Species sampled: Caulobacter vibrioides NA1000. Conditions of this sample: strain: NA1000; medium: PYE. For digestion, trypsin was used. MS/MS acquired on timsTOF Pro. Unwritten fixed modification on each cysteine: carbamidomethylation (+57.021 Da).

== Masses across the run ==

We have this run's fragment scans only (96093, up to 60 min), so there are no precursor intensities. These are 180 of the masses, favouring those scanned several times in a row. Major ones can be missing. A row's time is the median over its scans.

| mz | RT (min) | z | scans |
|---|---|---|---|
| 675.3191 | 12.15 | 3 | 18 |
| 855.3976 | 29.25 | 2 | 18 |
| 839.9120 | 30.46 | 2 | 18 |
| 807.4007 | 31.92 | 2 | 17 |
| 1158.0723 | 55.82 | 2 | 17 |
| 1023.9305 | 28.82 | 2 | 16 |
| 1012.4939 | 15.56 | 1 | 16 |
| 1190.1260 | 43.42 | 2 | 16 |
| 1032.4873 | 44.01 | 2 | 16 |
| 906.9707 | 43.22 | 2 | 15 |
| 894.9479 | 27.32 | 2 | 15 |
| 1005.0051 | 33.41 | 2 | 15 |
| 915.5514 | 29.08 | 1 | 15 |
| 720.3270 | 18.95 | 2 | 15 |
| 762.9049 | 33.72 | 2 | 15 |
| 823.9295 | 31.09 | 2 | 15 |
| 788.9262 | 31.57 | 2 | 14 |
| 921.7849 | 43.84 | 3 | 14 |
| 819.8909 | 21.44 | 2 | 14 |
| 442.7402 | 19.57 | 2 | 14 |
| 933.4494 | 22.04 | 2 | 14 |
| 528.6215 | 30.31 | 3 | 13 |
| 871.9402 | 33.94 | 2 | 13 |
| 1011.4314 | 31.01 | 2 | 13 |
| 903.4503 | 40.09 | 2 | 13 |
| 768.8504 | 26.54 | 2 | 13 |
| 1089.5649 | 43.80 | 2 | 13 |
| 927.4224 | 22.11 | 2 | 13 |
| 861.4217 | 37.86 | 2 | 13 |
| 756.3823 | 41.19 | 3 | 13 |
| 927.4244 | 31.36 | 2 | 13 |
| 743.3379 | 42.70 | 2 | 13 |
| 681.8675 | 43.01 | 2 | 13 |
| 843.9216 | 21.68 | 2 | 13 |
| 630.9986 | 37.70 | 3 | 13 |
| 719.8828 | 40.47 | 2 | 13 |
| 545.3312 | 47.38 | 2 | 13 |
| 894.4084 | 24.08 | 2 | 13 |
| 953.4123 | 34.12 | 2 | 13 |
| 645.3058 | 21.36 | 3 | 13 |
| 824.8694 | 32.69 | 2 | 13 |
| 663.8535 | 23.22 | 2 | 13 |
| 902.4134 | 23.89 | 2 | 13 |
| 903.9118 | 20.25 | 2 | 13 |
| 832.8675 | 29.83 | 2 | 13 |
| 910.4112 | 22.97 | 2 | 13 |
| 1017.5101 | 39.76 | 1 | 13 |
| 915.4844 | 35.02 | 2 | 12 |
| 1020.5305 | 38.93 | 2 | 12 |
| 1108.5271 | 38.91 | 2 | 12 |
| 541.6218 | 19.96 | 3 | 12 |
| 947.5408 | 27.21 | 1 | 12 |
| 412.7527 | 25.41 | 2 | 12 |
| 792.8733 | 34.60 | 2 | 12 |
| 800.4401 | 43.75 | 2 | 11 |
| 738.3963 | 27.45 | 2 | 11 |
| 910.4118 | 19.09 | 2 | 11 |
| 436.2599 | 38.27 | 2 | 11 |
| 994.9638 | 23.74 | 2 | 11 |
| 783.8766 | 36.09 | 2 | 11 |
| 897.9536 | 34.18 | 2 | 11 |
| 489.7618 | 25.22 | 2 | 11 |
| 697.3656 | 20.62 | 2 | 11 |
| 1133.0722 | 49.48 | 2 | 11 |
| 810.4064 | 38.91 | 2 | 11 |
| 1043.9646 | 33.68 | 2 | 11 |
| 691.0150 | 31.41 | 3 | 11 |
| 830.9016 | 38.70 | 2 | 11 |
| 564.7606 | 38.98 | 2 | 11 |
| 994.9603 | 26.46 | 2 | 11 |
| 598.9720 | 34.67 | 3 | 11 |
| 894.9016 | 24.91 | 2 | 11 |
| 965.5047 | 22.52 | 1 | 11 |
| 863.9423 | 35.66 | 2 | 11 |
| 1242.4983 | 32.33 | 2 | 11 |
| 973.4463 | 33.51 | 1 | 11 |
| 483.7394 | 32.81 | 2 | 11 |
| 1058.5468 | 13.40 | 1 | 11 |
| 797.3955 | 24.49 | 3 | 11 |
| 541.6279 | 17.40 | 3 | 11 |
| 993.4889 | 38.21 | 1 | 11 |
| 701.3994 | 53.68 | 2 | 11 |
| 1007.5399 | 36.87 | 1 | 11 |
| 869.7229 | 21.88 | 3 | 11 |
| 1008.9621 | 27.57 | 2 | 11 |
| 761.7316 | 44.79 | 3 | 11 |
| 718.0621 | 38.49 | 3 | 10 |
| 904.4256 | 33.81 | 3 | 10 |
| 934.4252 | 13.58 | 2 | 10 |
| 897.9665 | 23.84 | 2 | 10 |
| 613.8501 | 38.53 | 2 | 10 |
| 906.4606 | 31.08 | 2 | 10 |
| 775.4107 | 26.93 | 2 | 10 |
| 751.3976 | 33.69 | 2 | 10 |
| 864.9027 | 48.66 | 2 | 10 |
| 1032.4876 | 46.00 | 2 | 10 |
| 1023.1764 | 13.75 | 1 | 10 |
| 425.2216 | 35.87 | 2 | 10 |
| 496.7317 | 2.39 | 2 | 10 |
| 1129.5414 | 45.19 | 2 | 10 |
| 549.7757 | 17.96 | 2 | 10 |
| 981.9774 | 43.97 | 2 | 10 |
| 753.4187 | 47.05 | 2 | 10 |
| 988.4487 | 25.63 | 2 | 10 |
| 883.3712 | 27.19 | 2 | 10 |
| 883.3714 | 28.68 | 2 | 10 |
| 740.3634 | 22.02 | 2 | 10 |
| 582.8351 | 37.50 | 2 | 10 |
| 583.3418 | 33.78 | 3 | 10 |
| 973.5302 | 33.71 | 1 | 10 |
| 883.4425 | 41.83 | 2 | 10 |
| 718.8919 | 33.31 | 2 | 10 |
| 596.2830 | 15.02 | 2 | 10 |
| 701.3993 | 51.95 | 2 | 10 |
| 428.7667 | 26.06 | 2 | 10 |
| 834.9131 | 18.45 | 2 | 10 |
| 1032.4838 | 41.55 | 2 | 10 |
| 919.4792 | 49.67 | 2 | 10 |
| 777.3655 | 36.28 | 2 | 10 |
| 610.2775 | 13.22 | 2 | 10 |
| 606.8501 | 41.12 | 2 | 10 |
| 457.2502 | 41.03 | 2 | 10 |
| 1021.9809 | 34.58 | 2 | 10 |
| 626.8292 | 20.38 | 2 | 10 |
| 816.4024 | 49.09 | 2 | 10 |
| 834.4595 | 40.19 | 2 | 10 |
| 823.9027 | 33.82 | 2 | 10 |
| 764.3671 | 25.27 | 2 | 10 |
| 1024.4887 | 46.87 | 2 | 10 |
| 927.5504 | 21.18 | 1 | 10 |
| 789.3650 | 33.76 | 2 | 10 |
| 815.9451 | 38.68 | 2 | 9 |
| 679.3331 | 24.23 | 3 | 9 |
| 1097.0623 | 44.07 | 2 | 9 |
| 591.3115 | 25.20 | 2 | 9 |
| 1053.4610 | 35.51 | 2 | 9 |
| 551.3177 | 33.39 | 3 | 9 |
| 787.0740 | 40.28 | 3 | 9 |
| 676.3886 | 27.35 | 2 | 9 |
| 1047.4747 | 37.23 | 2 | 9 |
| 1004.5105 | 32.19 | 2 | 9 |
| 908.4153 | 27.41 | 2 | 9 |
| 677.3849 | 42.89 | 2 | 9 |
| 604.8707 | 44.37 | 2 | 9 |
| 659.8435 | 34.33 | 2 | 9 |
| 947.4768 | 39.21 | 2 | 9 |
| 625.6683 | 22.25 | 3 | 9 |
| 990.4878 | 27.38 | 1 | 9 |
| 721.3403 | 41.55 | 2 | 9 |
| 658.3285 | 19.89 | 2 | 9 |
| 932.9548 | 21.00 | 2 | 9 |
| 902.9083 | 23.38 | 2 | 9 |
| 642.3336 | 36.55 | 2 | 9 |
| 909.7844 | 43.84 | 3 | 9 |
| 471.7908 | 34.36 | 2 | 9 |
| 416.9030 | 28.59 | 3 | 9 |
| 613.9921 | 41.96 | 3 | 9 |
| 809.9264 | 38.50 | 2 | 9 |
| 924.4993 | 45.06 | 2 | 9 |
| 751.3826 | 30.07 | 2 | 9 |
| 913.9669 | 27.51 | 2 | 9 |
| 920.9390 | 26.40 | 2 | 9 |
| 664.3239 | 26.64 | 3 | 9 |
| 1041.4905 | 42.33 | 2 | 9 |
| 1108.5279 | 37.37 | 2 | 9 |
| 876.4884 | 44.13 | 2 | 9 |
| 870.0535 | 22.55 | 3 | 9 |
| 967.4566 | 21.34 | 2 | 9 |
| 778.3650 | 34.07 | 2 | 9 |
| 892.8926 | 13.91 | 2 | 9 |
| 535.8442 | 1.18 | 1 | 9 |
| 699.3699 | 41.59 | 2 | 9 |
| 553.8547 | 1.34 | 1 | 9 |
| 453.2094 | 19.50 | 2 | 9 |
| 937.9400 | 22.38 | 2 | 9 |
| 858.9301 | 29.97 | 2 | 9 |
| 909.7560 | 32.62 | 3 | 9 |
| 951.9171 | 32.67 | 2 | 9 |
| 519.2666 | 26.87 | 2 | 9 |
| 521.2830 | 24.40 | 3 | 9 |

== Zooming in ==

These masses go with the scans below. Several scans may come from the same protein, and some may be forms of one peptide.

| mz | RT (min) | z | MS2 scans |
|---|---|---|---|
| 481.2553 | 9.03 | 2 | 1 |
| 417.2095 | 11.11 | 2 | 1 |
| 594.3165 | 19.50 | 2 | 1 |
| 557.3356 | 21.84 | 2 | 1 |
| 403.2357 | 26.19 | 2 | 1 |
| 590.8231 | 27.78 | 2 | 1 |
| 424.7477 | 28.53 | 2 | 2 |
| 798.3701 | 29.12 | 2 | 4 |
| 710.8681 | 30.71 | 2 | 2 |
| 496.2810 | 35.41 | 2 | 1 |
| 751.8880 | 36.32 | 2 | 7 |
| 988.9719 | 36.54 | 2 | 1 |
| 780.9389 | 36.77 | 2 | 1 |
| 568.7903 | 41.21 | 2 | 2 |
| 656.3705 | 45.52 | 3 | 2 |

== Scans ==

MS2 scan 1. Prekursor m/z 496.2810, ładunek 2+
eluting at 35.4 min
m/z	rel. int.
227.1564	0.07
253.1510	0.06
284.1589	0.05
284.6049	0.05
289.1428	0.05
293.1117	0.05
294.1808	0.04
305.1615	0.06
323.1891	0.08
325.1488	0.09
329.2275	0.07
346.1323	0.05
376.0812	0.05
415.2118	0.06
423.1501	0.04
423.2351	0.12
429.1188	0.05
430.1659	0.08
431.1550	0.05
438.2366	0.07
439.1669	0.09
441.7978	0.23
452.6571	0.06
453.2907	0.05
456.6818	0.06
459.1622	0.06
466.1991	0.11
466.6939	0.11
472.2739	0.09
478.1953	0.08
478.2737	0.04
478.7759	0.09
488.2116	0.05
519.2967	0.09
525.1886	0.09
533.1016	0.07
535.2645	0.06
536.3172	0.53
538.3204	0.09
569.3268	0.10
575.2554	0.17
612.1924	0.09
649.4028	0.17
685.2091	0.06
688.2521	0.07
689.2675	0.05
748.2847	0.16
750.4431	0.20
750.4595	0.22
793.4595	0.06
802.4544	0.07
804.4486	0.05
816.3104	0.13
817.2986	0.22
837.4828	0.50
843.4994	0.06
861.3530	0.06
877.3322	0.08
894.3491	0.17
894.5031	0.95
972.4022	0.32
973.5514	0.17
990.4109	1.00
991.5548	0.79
Assigned peaks: y2-NH3 = 305.1615; b4-H2O = 325.1488; y3 = 423.2351; b5-H2O = 438.2366; y4-NH3 = 519.2967; y4 = 536.3172; b6 = 569.3268; y5 = 649.4028; y6 = 750.4431; y7 = 837.4828; y8 = 894.5031; p = 991.5548
Sequences that fit:
1) PGSTLLTFR | moderate, 80%
2) PGSTILTFR | very low, 15%
The I/L forms fit the peaks equally well.
Source protein: Acetyltransferase (CCNA_00914, A0A0H3C5W8)

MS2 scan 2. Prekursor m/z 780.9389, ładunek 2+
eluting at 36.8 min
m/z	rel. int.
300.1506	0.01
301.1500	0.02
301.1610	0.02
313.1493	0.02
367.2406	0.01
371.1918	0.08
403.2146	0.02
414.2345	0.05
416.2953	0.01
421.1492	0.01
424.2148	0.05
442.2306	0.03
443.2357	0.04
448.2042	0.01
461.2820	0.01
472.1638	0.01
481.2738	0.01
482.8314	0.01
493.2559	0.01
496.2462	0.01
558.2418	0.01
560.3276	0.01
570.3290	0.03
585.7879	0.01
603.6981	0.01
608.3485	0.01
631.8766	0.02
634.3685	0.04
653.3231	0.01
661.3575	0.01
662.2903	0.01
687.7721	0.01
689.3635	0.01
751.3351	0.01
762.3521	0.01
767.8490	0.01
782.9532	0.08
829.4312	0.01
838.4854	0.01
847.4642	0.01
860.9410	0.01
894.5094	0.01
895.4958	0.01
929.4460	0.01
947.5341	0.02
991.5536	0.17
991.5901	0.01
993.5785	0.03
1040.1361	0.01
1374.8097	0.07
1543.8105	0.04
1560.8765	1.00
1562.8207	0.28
Assigned peaks: b3 = 300.1506; b4 = 371.1918; a5 = 414.2345; b5-H2O = 424.2148; b5 = 442.2306; y10 2+ = 560.3276; b6 = 570.3290; y8 = 894.5094; y9 = 991.5536; y13 = 1374.8097; p = 1560.8765
Sequences that fit:
1) ADLAAKPGSTLLTFR | moderate, 70%
2) ADLAAKPGSTILTFR | very low, 15%
The I/L forms fit the peaks equally well.
Source protein: Acetyltransferase (CCNA_00914, A0A0H3C5W8)

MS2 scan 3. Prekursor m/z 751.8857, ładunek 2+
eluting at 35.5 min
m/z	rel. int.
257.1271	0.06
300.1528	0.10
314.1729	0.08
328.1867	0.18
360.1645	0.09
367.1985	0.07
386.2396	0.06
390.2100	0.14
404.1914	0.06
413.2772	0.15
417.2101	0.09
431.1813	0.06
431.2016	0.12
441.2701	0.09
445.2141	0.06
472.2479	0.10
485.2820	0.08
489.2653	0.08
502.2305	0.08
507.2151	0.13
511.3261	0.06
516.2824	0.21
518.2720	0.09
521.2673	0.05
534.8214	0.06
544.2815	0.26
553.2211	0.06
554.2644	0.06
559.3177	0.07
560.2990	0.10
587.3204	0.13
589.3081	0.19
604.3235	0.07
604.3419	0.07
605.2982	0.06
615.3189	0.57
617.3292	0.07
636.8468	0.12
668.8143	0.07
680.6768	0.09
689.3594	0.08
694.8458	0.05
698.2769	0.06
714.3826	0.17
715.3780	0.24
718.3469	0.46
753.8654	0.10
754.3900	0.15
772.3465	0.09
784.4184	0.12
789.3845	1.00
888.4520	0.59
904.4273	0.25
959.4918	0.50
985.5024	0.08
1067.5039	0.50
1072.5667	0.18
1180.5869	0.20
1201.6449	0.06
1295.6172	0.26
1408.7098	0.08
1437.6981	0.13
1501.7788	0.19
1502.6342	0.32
Assigned peaks: int(AQG) = 257.1271; int(ELA) = 314.1729; y4 = 390.2100; b4 = 431.2016; a5 = 516.2824; y5 = 518.2720; b5 = 544.2815; a6 = 587.3204; y6 = 589.3081; b6 = 615.3189; b7 = 714.3826; y7 = 718.3469; y8 = 789.3845; y9 = 888.4520; y10 = 959.4918; b10 = 985.5024; y11 = 1072.5667
Sequences that fit:
1) AMVELAVAEAQGASR | very high, 99%
Source protein: Uncharacterized RNA methyltransferase CC_1326 (CC_1326, Q9A8M7)

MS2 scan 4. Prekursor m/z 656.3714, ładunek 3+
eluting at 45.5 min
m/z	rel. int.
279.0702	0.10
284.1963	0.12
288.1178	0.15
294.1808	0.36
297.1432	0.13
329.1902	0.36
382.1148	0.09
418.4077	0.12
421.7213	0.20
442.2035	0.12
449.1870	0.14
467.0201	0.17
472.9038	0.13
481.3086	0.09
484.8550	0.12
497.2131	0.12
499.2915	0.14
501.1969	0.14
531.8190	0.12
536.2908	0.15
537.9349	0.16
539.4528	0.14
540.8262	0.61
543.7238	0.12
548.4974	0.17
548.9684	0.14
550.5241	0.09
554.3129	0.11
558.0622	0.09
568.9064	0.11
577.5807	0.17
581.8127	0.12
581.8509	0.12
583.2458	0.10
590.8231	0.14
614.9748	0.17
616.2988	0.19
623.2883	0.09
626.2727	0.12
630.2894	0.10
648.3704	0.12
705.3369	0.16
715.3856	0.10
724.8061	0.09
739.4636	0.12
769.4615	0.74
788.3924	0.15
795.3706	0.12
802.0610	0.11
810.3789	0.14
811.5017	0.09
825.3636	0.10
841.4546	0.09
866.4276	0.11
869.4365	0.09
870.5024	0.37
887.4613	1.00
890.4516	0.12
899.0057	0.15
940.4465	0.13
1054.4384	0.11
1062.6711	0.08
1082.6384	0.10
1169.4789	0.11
Assigned peaks: b3 = 288.1178; y10-H2O 2+ = 531.8190; y10 2+ = 540.8262; y11-NH3 2+ = 581.8509; b12-H2O 2+ = 590.8231; y7 = 769.4615; b8 = 788.3924; y8 = 870.5024; b9 = 887.4613
Sequences that fit:
1) TADGKPAFVPLTLPGEVVR | high, 90%
Source protein: Uncharacterized RNA methyltransferase CC_1326 (CC_1326, Q9A8M7)

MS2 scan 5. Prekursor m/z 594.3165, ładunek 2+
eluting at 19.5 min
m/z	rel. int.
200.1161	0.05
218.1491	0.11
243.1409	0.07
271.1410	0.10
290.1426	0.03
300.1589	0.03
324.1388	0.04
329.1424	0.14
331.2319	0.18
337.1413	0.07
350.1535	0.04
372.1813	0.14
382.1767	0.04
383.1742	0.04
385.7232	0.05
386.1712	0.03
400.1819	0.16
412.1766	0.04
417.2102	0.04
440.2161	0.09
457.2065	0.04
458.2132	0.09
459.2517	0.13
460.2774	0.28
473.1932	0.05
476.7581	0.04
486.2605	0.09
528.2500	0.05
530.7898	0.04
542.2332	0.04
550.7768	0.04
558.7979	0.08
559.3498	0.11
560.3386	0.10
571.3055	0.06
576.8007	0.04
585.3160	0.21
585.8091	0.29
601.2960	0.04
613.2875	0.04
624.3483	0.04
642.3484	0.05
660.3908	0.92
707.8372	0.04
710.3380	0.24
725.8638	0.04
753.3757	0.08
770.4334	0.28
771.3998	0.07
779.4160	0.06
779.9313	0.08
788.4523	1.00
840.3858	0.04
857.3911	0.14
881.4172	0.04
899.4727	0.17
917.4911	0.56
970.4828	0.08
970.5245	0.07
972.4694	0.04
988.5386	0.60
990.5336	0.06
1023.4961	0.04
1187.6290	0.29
Assigned peaks: y2 = 218.1491; b4 = 271.1410; int(AEQ) = 329.1424; y3 = 331.2319; b5-H2O = 382.1767; y7-H2O 2+ = 385.7232; b5 = 400.1819; y8 2+ = 459.2517; y4 = 460.2774; y9-NH3 2+ = 486.2605; b6 = 528.2500; y11 2+ = 558.7979; y5 = 559.3498; p-H2O 2+ = 585.3160; p-NH3 2+ = 585.8091; y6 = 660.3908; b8-H2O = 710.3380; y7-H2O = 770.4334; y7 = 788.4523; b9-NH3 = 840.3858; b9 = 857.3911; y8-H2O = 899.4727; y8 = 917.4911; b10 = 970.4828; y9-H2O = 970.5245; y9 = 988.5386; b11-H2O = 1023.4961; p = 1187.6290
Sequences that fit:
1) AGAAEQTVEIAK | very high, 99%
Source protein: Uncharacterized RNA methyltransferase CC_1326 (CC_1326, Q9A8M7)

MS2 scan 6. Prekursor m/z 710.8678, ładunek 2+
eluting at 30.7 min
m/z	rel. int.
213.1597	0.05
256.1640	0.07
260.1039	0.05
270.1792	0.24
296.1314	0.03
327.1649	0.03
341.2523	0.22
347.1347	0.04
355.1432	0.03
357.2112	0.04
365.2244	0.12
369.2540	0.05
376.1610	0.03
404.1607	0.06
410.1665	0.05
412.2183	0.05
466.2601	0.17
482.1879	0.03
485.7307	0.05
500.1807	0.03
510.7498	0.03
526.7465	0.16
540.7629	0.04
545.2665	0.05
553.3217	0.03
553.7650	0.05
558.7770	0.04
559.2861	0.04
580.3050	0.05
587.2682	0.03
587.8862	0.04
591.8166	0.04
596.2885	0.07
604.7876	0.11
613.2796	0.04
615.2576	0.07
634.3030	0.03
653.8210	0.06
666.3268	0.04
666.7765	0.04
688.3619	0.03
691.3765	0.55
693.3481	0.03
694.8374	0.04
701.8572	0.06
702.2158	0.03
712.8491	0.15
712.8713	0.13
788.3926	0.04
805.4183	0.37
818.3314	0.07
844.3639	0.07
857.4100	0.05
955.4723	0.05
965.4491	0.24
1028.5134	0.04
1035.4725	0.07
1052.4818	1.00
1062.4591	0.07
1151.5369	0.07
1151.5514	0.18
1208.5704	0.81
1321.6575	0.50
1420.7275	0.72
Assigned peaks: b2 = 213.1597; b3 = 270.1792; int(PQT) = 327.1649; a4 = 341.2523; int(LGVS) = 357.2112; b4 = 369.2540; int(GVSC) = 404.1607; y4 = 466.2601; y9 2+ = 526.7465; y11 2+ = 604.7876; y6 = 691.3765; p-H2O 2+ = 701.8572; y7-NH3 = 788.3926; y7 = 805.4183; b9 = 955.4723; y8 = 965.4491; y9 = 1052.4818; y10 = 1151.5514; y11 = 1208.5704; y12 = 1321.6575; p = 1420.7275
Sequences that fit:
1) VLGVSCNPQTFAK | very high, 99%
Source protein: Uncharacterized RNA methyltransferase CC_1326 (CC_1326, Q9A8M7)

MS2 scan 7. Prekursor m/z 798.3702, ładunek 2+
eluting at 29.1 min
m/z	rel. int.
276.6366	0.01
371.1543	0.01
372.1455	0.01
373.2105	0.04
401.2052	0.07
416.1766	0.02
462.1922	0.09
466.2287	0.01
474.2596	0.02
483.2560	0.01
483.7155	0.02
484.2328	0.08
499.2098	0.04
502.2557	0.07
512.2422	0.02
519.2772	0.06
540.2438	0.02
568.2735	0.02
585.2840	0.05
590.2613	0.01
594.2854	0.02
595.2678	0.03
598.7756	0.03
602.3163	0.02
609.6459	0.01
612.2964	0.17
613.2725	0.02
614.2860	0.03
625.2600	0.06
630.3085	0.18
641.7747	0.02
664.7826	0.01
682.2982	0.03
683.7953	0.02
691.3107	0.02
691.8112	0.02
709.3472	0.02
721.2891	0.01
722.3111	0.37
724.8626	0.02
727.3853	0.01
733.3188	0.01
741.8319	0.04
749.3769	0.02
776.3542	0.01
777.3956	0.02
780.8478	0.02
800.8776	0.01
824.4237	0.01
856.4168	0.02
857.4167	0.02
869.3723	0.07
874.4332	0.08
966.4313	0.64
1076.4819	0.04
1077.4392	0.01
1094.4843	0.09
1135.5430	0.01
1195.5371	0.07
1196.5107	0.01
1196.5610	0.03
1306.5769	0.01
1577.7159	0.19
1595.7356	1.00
Assigned peaks: a4 = 373.2105; b4 = 401.2052; int(GETQ) = 416.1766; y4 = 462.1922; y8 2+ = 483.7155; b5-H2O = 484.2328; b5 = 502.2557; a6 = 602.3163; b6-H2O = 612.2964; b6-NH3 = 613.2725; y5 = 625.2600; b6 = 630.3085; y12-H2O 2+ = 682.2982; y12 2+ = 691.3107; y12 2+ isotope = 691.8112; b7-H2O = 709.3472; y6 = 722.3111; y13-NH3 2+ = 733.3188; y13 2+ = 741.8319; b8-H2O = 856.4168; b8-NH3 = 857.4167; y7 = 869.3723; b8 = 874.4332; y8 = 966.4313; y9-H2O = 1076.4819; y9 = 1094.4843; y10 = 1195.5371; b12 = 1306.5769; p = 1595.7356
Sequences that fit:
1) LTGETQPFPYGDDR | very high, 99%
Source protein: Acetyltransferase (CCNA_00914, A0A0H3C5W8)

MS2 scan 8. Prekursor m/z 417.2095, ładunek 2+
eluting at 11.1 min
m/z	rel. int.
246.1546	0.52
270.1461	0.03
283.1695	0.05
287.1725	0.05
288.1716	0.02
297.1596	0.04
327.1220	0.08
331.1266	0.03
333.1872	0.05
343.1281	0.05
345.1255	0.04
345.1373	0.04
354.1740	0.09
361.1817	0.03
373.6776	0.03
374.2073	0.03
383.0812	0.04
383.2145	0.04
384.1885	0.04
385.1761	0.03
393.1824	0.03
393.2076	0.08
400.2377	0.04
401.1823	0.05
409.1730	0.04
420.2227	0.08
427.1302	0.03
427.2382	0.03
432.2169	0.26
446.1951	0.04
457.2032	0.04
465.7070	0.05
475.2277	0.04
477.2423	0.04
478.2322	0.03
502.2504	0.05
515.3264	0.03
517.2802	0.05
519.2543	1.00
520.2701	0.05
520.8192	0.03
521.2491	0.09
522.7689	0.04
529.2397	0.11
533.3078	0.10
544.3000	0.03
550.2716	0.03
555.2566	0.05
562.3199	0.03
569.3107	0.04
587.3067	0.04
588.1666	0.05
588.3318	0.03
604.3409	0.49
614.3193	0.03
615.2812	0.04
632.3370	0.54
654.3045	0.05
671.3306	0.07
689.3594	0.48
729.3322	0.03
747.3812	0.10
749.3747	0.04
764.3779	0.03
Assigned peaks: y2 = 246.1546; b4-H2O = 297.1596; int(SADA) = 345.1373; y3 = 361.1817; b5-H2O = 384.1885; y4 = 432.2169; y5 = 519.2543; y6-H2O = 614.3193; y6 = 632.3370; y7 = 689.3594
Sequences that fit:
1) SGGLSADAR | very high, 99%
Source protein: Uncharacterized RNA methyltransferase CC_1326 (CC_1326, Q9A8M7)

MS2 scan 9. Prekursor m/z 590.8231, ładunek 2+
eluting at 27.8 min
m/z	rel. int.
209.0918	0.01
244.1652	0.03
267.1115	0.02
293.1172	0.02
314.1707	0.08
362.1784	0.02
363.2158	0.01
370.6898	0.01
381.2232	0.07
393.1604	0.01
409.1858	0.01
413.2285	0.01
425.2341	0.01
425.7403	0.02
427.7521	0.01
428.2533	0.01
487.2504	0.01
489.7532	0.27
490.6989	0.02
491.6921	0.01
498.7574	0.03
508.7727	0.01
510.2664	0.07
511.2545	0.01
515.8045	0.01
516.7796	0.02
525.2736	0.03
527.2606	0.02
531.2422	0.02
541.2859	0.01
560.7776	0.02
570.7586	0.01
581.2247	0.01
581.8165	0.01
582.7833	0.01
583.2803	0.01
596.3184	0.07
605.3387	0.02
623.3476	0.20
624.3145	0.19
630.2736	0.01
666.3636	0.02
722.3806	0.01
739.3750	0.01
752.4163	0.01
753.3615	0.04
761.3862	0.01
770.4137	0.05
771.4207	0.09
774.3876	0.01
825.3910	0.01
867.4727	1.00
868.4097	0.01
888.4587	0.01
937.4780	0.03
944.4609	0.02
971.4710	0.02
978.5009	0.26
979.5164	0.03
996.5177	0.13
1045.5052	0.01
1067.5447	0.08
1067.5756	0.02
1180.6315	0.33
Assigned peaks: y2 = 244.1652; b3 = 314.1707; y3-H2O = 363.2158; y3 = 381.2232; y7-H2O 2+ = 425.2341; int(EPFL) = 487.2504; y8-H2O 2+ = 489.7532; y8 2+ = 498.7574; y4 = 510.2664; y9-H2O 2+ = 525.2736; int(FLEH) = 527.2606; p-H2O 2+ = 581.8165; y5-H2O = 605.3387; y5 = 623.3476; int(PFLEH) = 624.3145; y6-H2O = 752.4163; y6 = 770.4137; y7 = 867.4727; b8 = 937.4780; y8-H2O = 978.5009; y8 = 996.5177; y9 = 1067.5447; p = 1180.6315
Sequences that fit:
1) LAEPFLEHPK | very high, 99%
Source protein: Uncharacterized RNA methyltransferase CC_1326 (CC_1326, Q9A8M7)

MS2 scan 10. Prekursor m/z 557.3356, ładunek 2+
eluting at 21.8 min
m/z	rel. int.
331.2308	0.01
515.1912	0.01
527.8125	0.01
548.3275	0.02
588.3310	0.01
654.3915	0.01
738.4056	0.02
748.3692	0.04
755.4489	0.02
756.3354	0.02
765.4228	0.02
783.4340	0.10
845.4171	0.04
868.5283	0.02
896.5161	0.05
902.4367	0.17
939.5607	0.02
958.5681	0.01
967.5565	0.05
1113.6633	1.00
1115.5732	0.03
Assigned peaks: y3 = 331.2308; p-H2O 2+ = 548.3275; b6 = 654.3915; b7-H2O = 765.4228; b7 = 783.4340; a8 = 868.5283; b8 = 896.5161; a9 = 939.5607; b9 = 967.5565; p = 1113.6633
Sequences that fit:
1) RPVLSTELAK | high, 90%
Source protein: Uncharacterized RNA methyltransferase CC_1326 (CC_1326, Q9A8M7)

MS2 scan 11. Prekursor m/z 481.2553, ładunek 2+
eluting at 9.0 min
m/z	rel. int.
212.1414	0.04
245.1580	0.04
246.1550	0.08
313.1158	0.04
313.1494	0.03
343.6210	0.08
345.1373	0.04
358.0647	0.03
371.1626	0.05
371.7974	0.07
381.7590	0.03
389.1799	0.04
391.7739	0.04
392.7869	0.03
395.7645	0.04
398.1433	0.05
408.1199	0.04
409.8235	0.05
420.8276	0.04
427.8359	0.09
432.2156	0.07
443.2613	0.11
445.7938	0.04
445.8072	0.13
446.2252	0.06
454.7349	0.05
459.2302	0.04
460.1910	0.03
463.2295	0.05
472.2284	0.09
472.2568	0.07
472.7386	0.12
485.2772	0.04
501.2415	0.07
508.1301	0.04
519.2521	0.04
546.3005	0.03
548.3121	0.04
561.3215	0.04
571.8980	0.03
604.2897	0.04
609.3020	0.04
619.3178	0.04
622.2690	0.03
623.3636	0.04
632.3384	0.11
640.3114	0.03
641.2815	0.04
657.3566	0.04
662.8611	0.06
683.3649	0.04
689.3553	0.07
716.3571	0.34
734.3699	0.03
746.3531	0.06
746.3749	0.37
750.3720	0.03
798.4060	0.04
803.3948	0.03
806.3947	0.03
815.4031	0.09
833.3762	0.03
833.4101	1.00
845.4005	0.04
Relative to scan 8, this peptide measures about 128.09 Da heavier. Recurring here: that scan's y2, y4, y5, y6 and y7.
Assigned peaks: a3 = 245.1580; y2 = 246.1550; b4-NH3 = 313.1494; int(SADA) = 345.1373; y4 = 432.2156; b5 = 443.2613; p-H2O 2+ = 472.2568; p-NH3 2+ = 472.7386; y5-H2O = 501.2415; y5 = 519.2521; y6 = 632.3384; y7 = 689.3553; b8 = 716.3571; y8 = 746.3749; y9-H2O = 815.4031; y9 = 833.4101
Sequences that fit:
1) KSGGLSADAR | very high, 99%
Source protein: Uncharacterized RNA methyltransferase CC_1326 (CC_1326, Q9A8M7)

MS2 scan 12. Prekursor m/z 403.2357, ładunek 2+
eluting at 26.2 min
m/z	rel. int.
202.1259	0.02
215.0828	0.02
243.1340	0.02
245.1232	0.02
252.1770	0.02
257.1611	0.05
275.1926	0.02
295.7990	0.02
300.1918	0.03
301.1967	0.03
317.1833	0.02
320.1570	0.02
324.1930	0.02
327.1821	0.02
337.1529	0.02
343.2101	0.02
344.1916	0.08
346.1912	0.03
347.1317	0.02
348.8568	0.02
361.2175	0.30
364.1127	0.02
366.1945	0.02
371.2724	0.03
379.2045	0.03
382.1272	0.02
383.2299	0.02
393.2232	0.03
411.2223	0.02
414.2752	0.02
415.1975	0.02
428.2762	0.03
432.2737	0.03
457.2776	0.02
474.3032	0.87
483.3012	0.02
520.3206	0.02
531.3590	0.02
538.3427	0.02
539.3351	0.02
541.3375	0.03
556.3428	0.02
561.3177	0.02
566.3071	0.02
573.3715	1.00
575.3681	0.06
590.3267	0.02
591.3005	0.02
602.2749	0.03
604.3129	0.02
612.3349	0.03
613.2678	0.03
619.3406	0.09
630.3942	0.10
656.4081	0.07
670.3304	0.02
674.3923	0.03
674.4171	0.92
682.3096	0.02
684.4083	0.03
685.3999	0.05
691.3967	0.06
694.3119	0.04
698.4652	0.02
Assigned peaks: b2-H2O = 215.0828; y2-NH3 = 257.1611; int(VIS) = 300.1918; y3-H2O = 343.2101; y3-NH3 = 344.1916; y3 = 361.2175; y4-NH3 = 457.2776; y4 = 474.3032; y5-NH3 = 556.3428; y5 = 573.3715; y6-H2O = 656.4081; y6 = 674.4171
Sequences that fit:
1) MTVISVR | very high, 99%
Source protein: Acetyltransferase (CCNA_00914, A0A0H3C5W8)

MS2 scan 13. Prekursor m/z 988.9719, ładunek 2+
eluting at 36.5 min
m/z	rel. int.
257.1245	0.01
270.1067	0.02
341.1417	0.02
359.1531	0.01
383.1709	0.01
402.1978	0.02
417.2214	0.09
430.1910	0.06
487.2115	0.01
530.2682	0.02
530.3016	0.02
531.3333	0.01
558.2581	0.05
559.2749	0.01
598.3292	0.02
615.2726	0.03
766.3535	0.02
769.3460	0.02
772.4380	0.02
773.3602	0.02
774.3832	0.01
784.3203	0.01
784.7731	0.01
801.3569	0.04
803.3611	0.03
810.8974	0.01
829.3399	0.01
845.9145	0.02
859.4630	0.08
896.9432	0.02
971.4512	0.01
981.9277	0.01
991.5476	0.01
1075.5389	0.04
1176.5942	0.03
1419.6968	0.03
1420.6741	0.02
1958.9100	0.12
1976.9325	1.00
Assigned peaks: int(AQG) = 257.1245; b3-H2O = 270.1067; b4-H2O = 341.1417; b4 = 359.1531; a5 = 402.1978; y4 = 417.2214; b5 = 430.1910; y5 = 530.3016; b6 = 558.2581; b7 = 615.2726; y7 = 772.4380; a8 = 773.3602; y14 2+ = 774.3832; b8-NH3 = 784.3203; b8 = 801.3569; y8 = 859.4630; y10 = 1075.5389; y11 = 1176.5942; y13 = 1419.6968; p = 1976.9325
Sequences that fit:
1) GETAAQGWTSESELLGGQR | very high, 99%
Source protein: Acetyltransferase (CCNA_00914, A0A0H3C5W8)

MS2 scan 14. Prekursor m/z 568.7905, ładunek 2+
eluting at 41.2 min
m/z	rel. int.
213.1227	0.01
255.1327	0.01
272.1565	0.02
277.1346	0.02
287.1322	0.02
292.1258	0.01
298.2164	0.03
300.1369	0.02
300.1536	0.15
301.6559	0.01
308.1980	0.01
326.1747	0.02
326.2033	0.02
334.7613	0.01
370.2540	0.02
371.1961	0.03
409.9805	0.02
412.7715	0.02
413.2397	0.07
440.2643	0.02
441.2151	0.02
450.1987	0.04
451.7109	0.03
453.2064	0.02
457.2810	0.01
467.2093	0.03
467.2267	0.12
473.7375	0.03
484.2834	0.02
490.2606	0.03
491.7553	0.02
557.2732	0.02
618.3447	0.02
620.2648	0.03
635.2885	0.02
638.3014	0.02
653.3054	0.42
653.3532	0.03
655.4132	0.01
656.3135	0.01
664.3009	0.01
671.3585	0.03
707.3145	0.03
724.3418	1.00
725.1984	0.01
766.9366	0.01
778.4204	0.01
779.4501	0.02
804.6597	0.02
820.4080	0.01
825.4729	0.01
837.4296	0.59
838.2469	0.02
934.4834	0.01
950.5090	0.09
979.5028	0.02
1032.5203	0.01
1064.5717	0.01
Assigned peaks: a3 = 272.1565; y2-NH3 = 287.1322; b3 = 300.1536; b4 = 413.2397; y3-NH3 = 450.1987; y3 = 467.2267; b5 = 484.2834; y4-H2O = 635.2885; y4 = 653.3054; y5-NH3 = 707.3145; y5 = 724.3418; y6-NH3 = 820.4080; y6 = 837.4296; y7 = 950.5090
Sequences that fit:
1) DALIAWYER | very high, 99%
Source protein: Acetyltransferase (CCNA_00914, A0A0H3C5W8)

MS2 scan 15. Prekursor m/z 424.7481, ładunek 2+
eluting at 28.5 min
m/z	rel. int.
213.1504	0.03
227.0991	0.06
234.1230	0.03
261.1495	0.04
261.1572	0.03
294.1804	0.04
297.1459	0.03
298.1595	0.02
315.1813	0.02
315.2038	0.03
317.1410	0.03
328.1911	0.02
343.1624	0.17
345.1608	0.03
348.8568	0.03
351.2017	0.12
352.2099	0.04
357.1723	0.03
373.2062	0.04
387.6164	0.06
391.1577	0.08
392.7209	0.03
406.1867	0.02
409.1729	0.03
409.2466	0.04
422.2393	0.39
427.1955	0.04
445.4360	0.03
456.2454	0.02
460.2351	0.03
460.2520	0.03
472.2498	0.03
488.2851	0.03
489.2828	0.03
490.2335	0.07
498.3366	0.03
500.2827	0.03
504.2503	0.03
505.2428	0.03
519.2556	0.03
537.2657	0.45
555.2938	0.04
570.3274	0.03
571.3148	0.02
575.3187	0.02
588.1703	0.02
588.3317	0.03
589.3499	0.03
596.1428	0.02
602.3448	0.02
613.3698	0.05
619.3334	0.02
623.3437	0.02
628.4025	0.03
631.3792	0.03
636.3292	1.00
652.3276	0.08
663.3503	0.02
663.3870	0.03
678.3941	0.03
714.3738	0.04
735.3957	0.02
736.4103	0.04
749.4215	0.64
Assigned peaks: y2 = 294.1804; int(VDAG) = 343.1624; y3 = 351.2017; int(DAGF) = 391.1577; b4-H2O = 409.2466; y4 = 422.2393; y5-H2O = 519.2556; y5 = 537.2657; y6 = 636.3292; y7 = 749.4215
Sequences that fit:
1) VLVDAGFK | very high, 99%
Source protein: Uncharacterized RNA methyltransferase CC_1326 (CC_1326, Q9A8M7)

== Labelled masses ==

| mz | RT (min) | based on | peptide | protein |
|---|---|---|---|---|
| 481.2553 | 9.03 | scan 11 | KSGGLSADAR | CC_1326 |
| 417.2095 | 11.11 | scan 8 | SGGLSADAR | CC_1326 |
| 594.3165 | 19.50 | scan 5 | AGAAEQTVEIAK | CC_1326 |
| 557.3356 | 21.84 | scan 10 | RPVLSTELAK | CC_1326 |
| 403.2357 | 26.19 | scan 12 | MTVISVR | Acetyltransferase (A0A0H3C5W8) |
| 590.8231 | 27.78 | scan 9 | LAEPFLEHPK | CC_1326 |
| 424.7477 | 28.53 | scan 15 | VLVDAGFK | CC_1326 |
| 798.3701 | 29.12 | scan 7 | LTGETQPFPYGDDR | Acetyltransferase (A0A0H3C5W8) |
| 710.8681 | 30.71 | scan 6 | VLGVSCNPQTFAK | CC_1326 |
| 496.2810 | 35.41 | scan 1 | PGSTLLTFR (I or L uncertain) | Acetyltransferase (A0A0H3C5W8) |
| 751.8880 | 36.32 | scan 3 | AMVELAVAEAQGASR | CC_1326 |
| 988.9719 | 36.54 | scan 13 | GETAAQGWTSESELLGGQR | Acetyltransferase (A0A0H3C5W8) |
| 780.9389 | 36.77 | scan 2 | ADLAAKPGSTLLTFR (I or L uncertain) | Acetyltransferase (A0A0H3C5W8) |
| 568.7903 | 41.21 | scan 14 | DALIAWYER | Acetyltransferase (A0A0H3C5W8) |
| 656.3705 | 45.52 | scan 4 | TADGKPAFVPLTLPGEVVR | CC_1326 |

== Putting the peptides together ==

- Scans 1, 2, 7, 12, 13 and 14: 6 peptides of Acetyltransferase (CCNA_00914, A0A0H3C5W8). These scans cover residues 25-43, 51-65, 124-139 and 144-157 of its 175 residues.
- Scans 3, 4, 5, 6, 8, 9, 10, 11 and 15: 9 peptides of Uncharacterized RNA methyltransferase CC_1326 (CC_1326, Q9A8M7). These scans cover residues 19-37, 164-173, 197-206, 260-274, 331-340, 351-362, 368-380 and 384-391 of its 415 residues.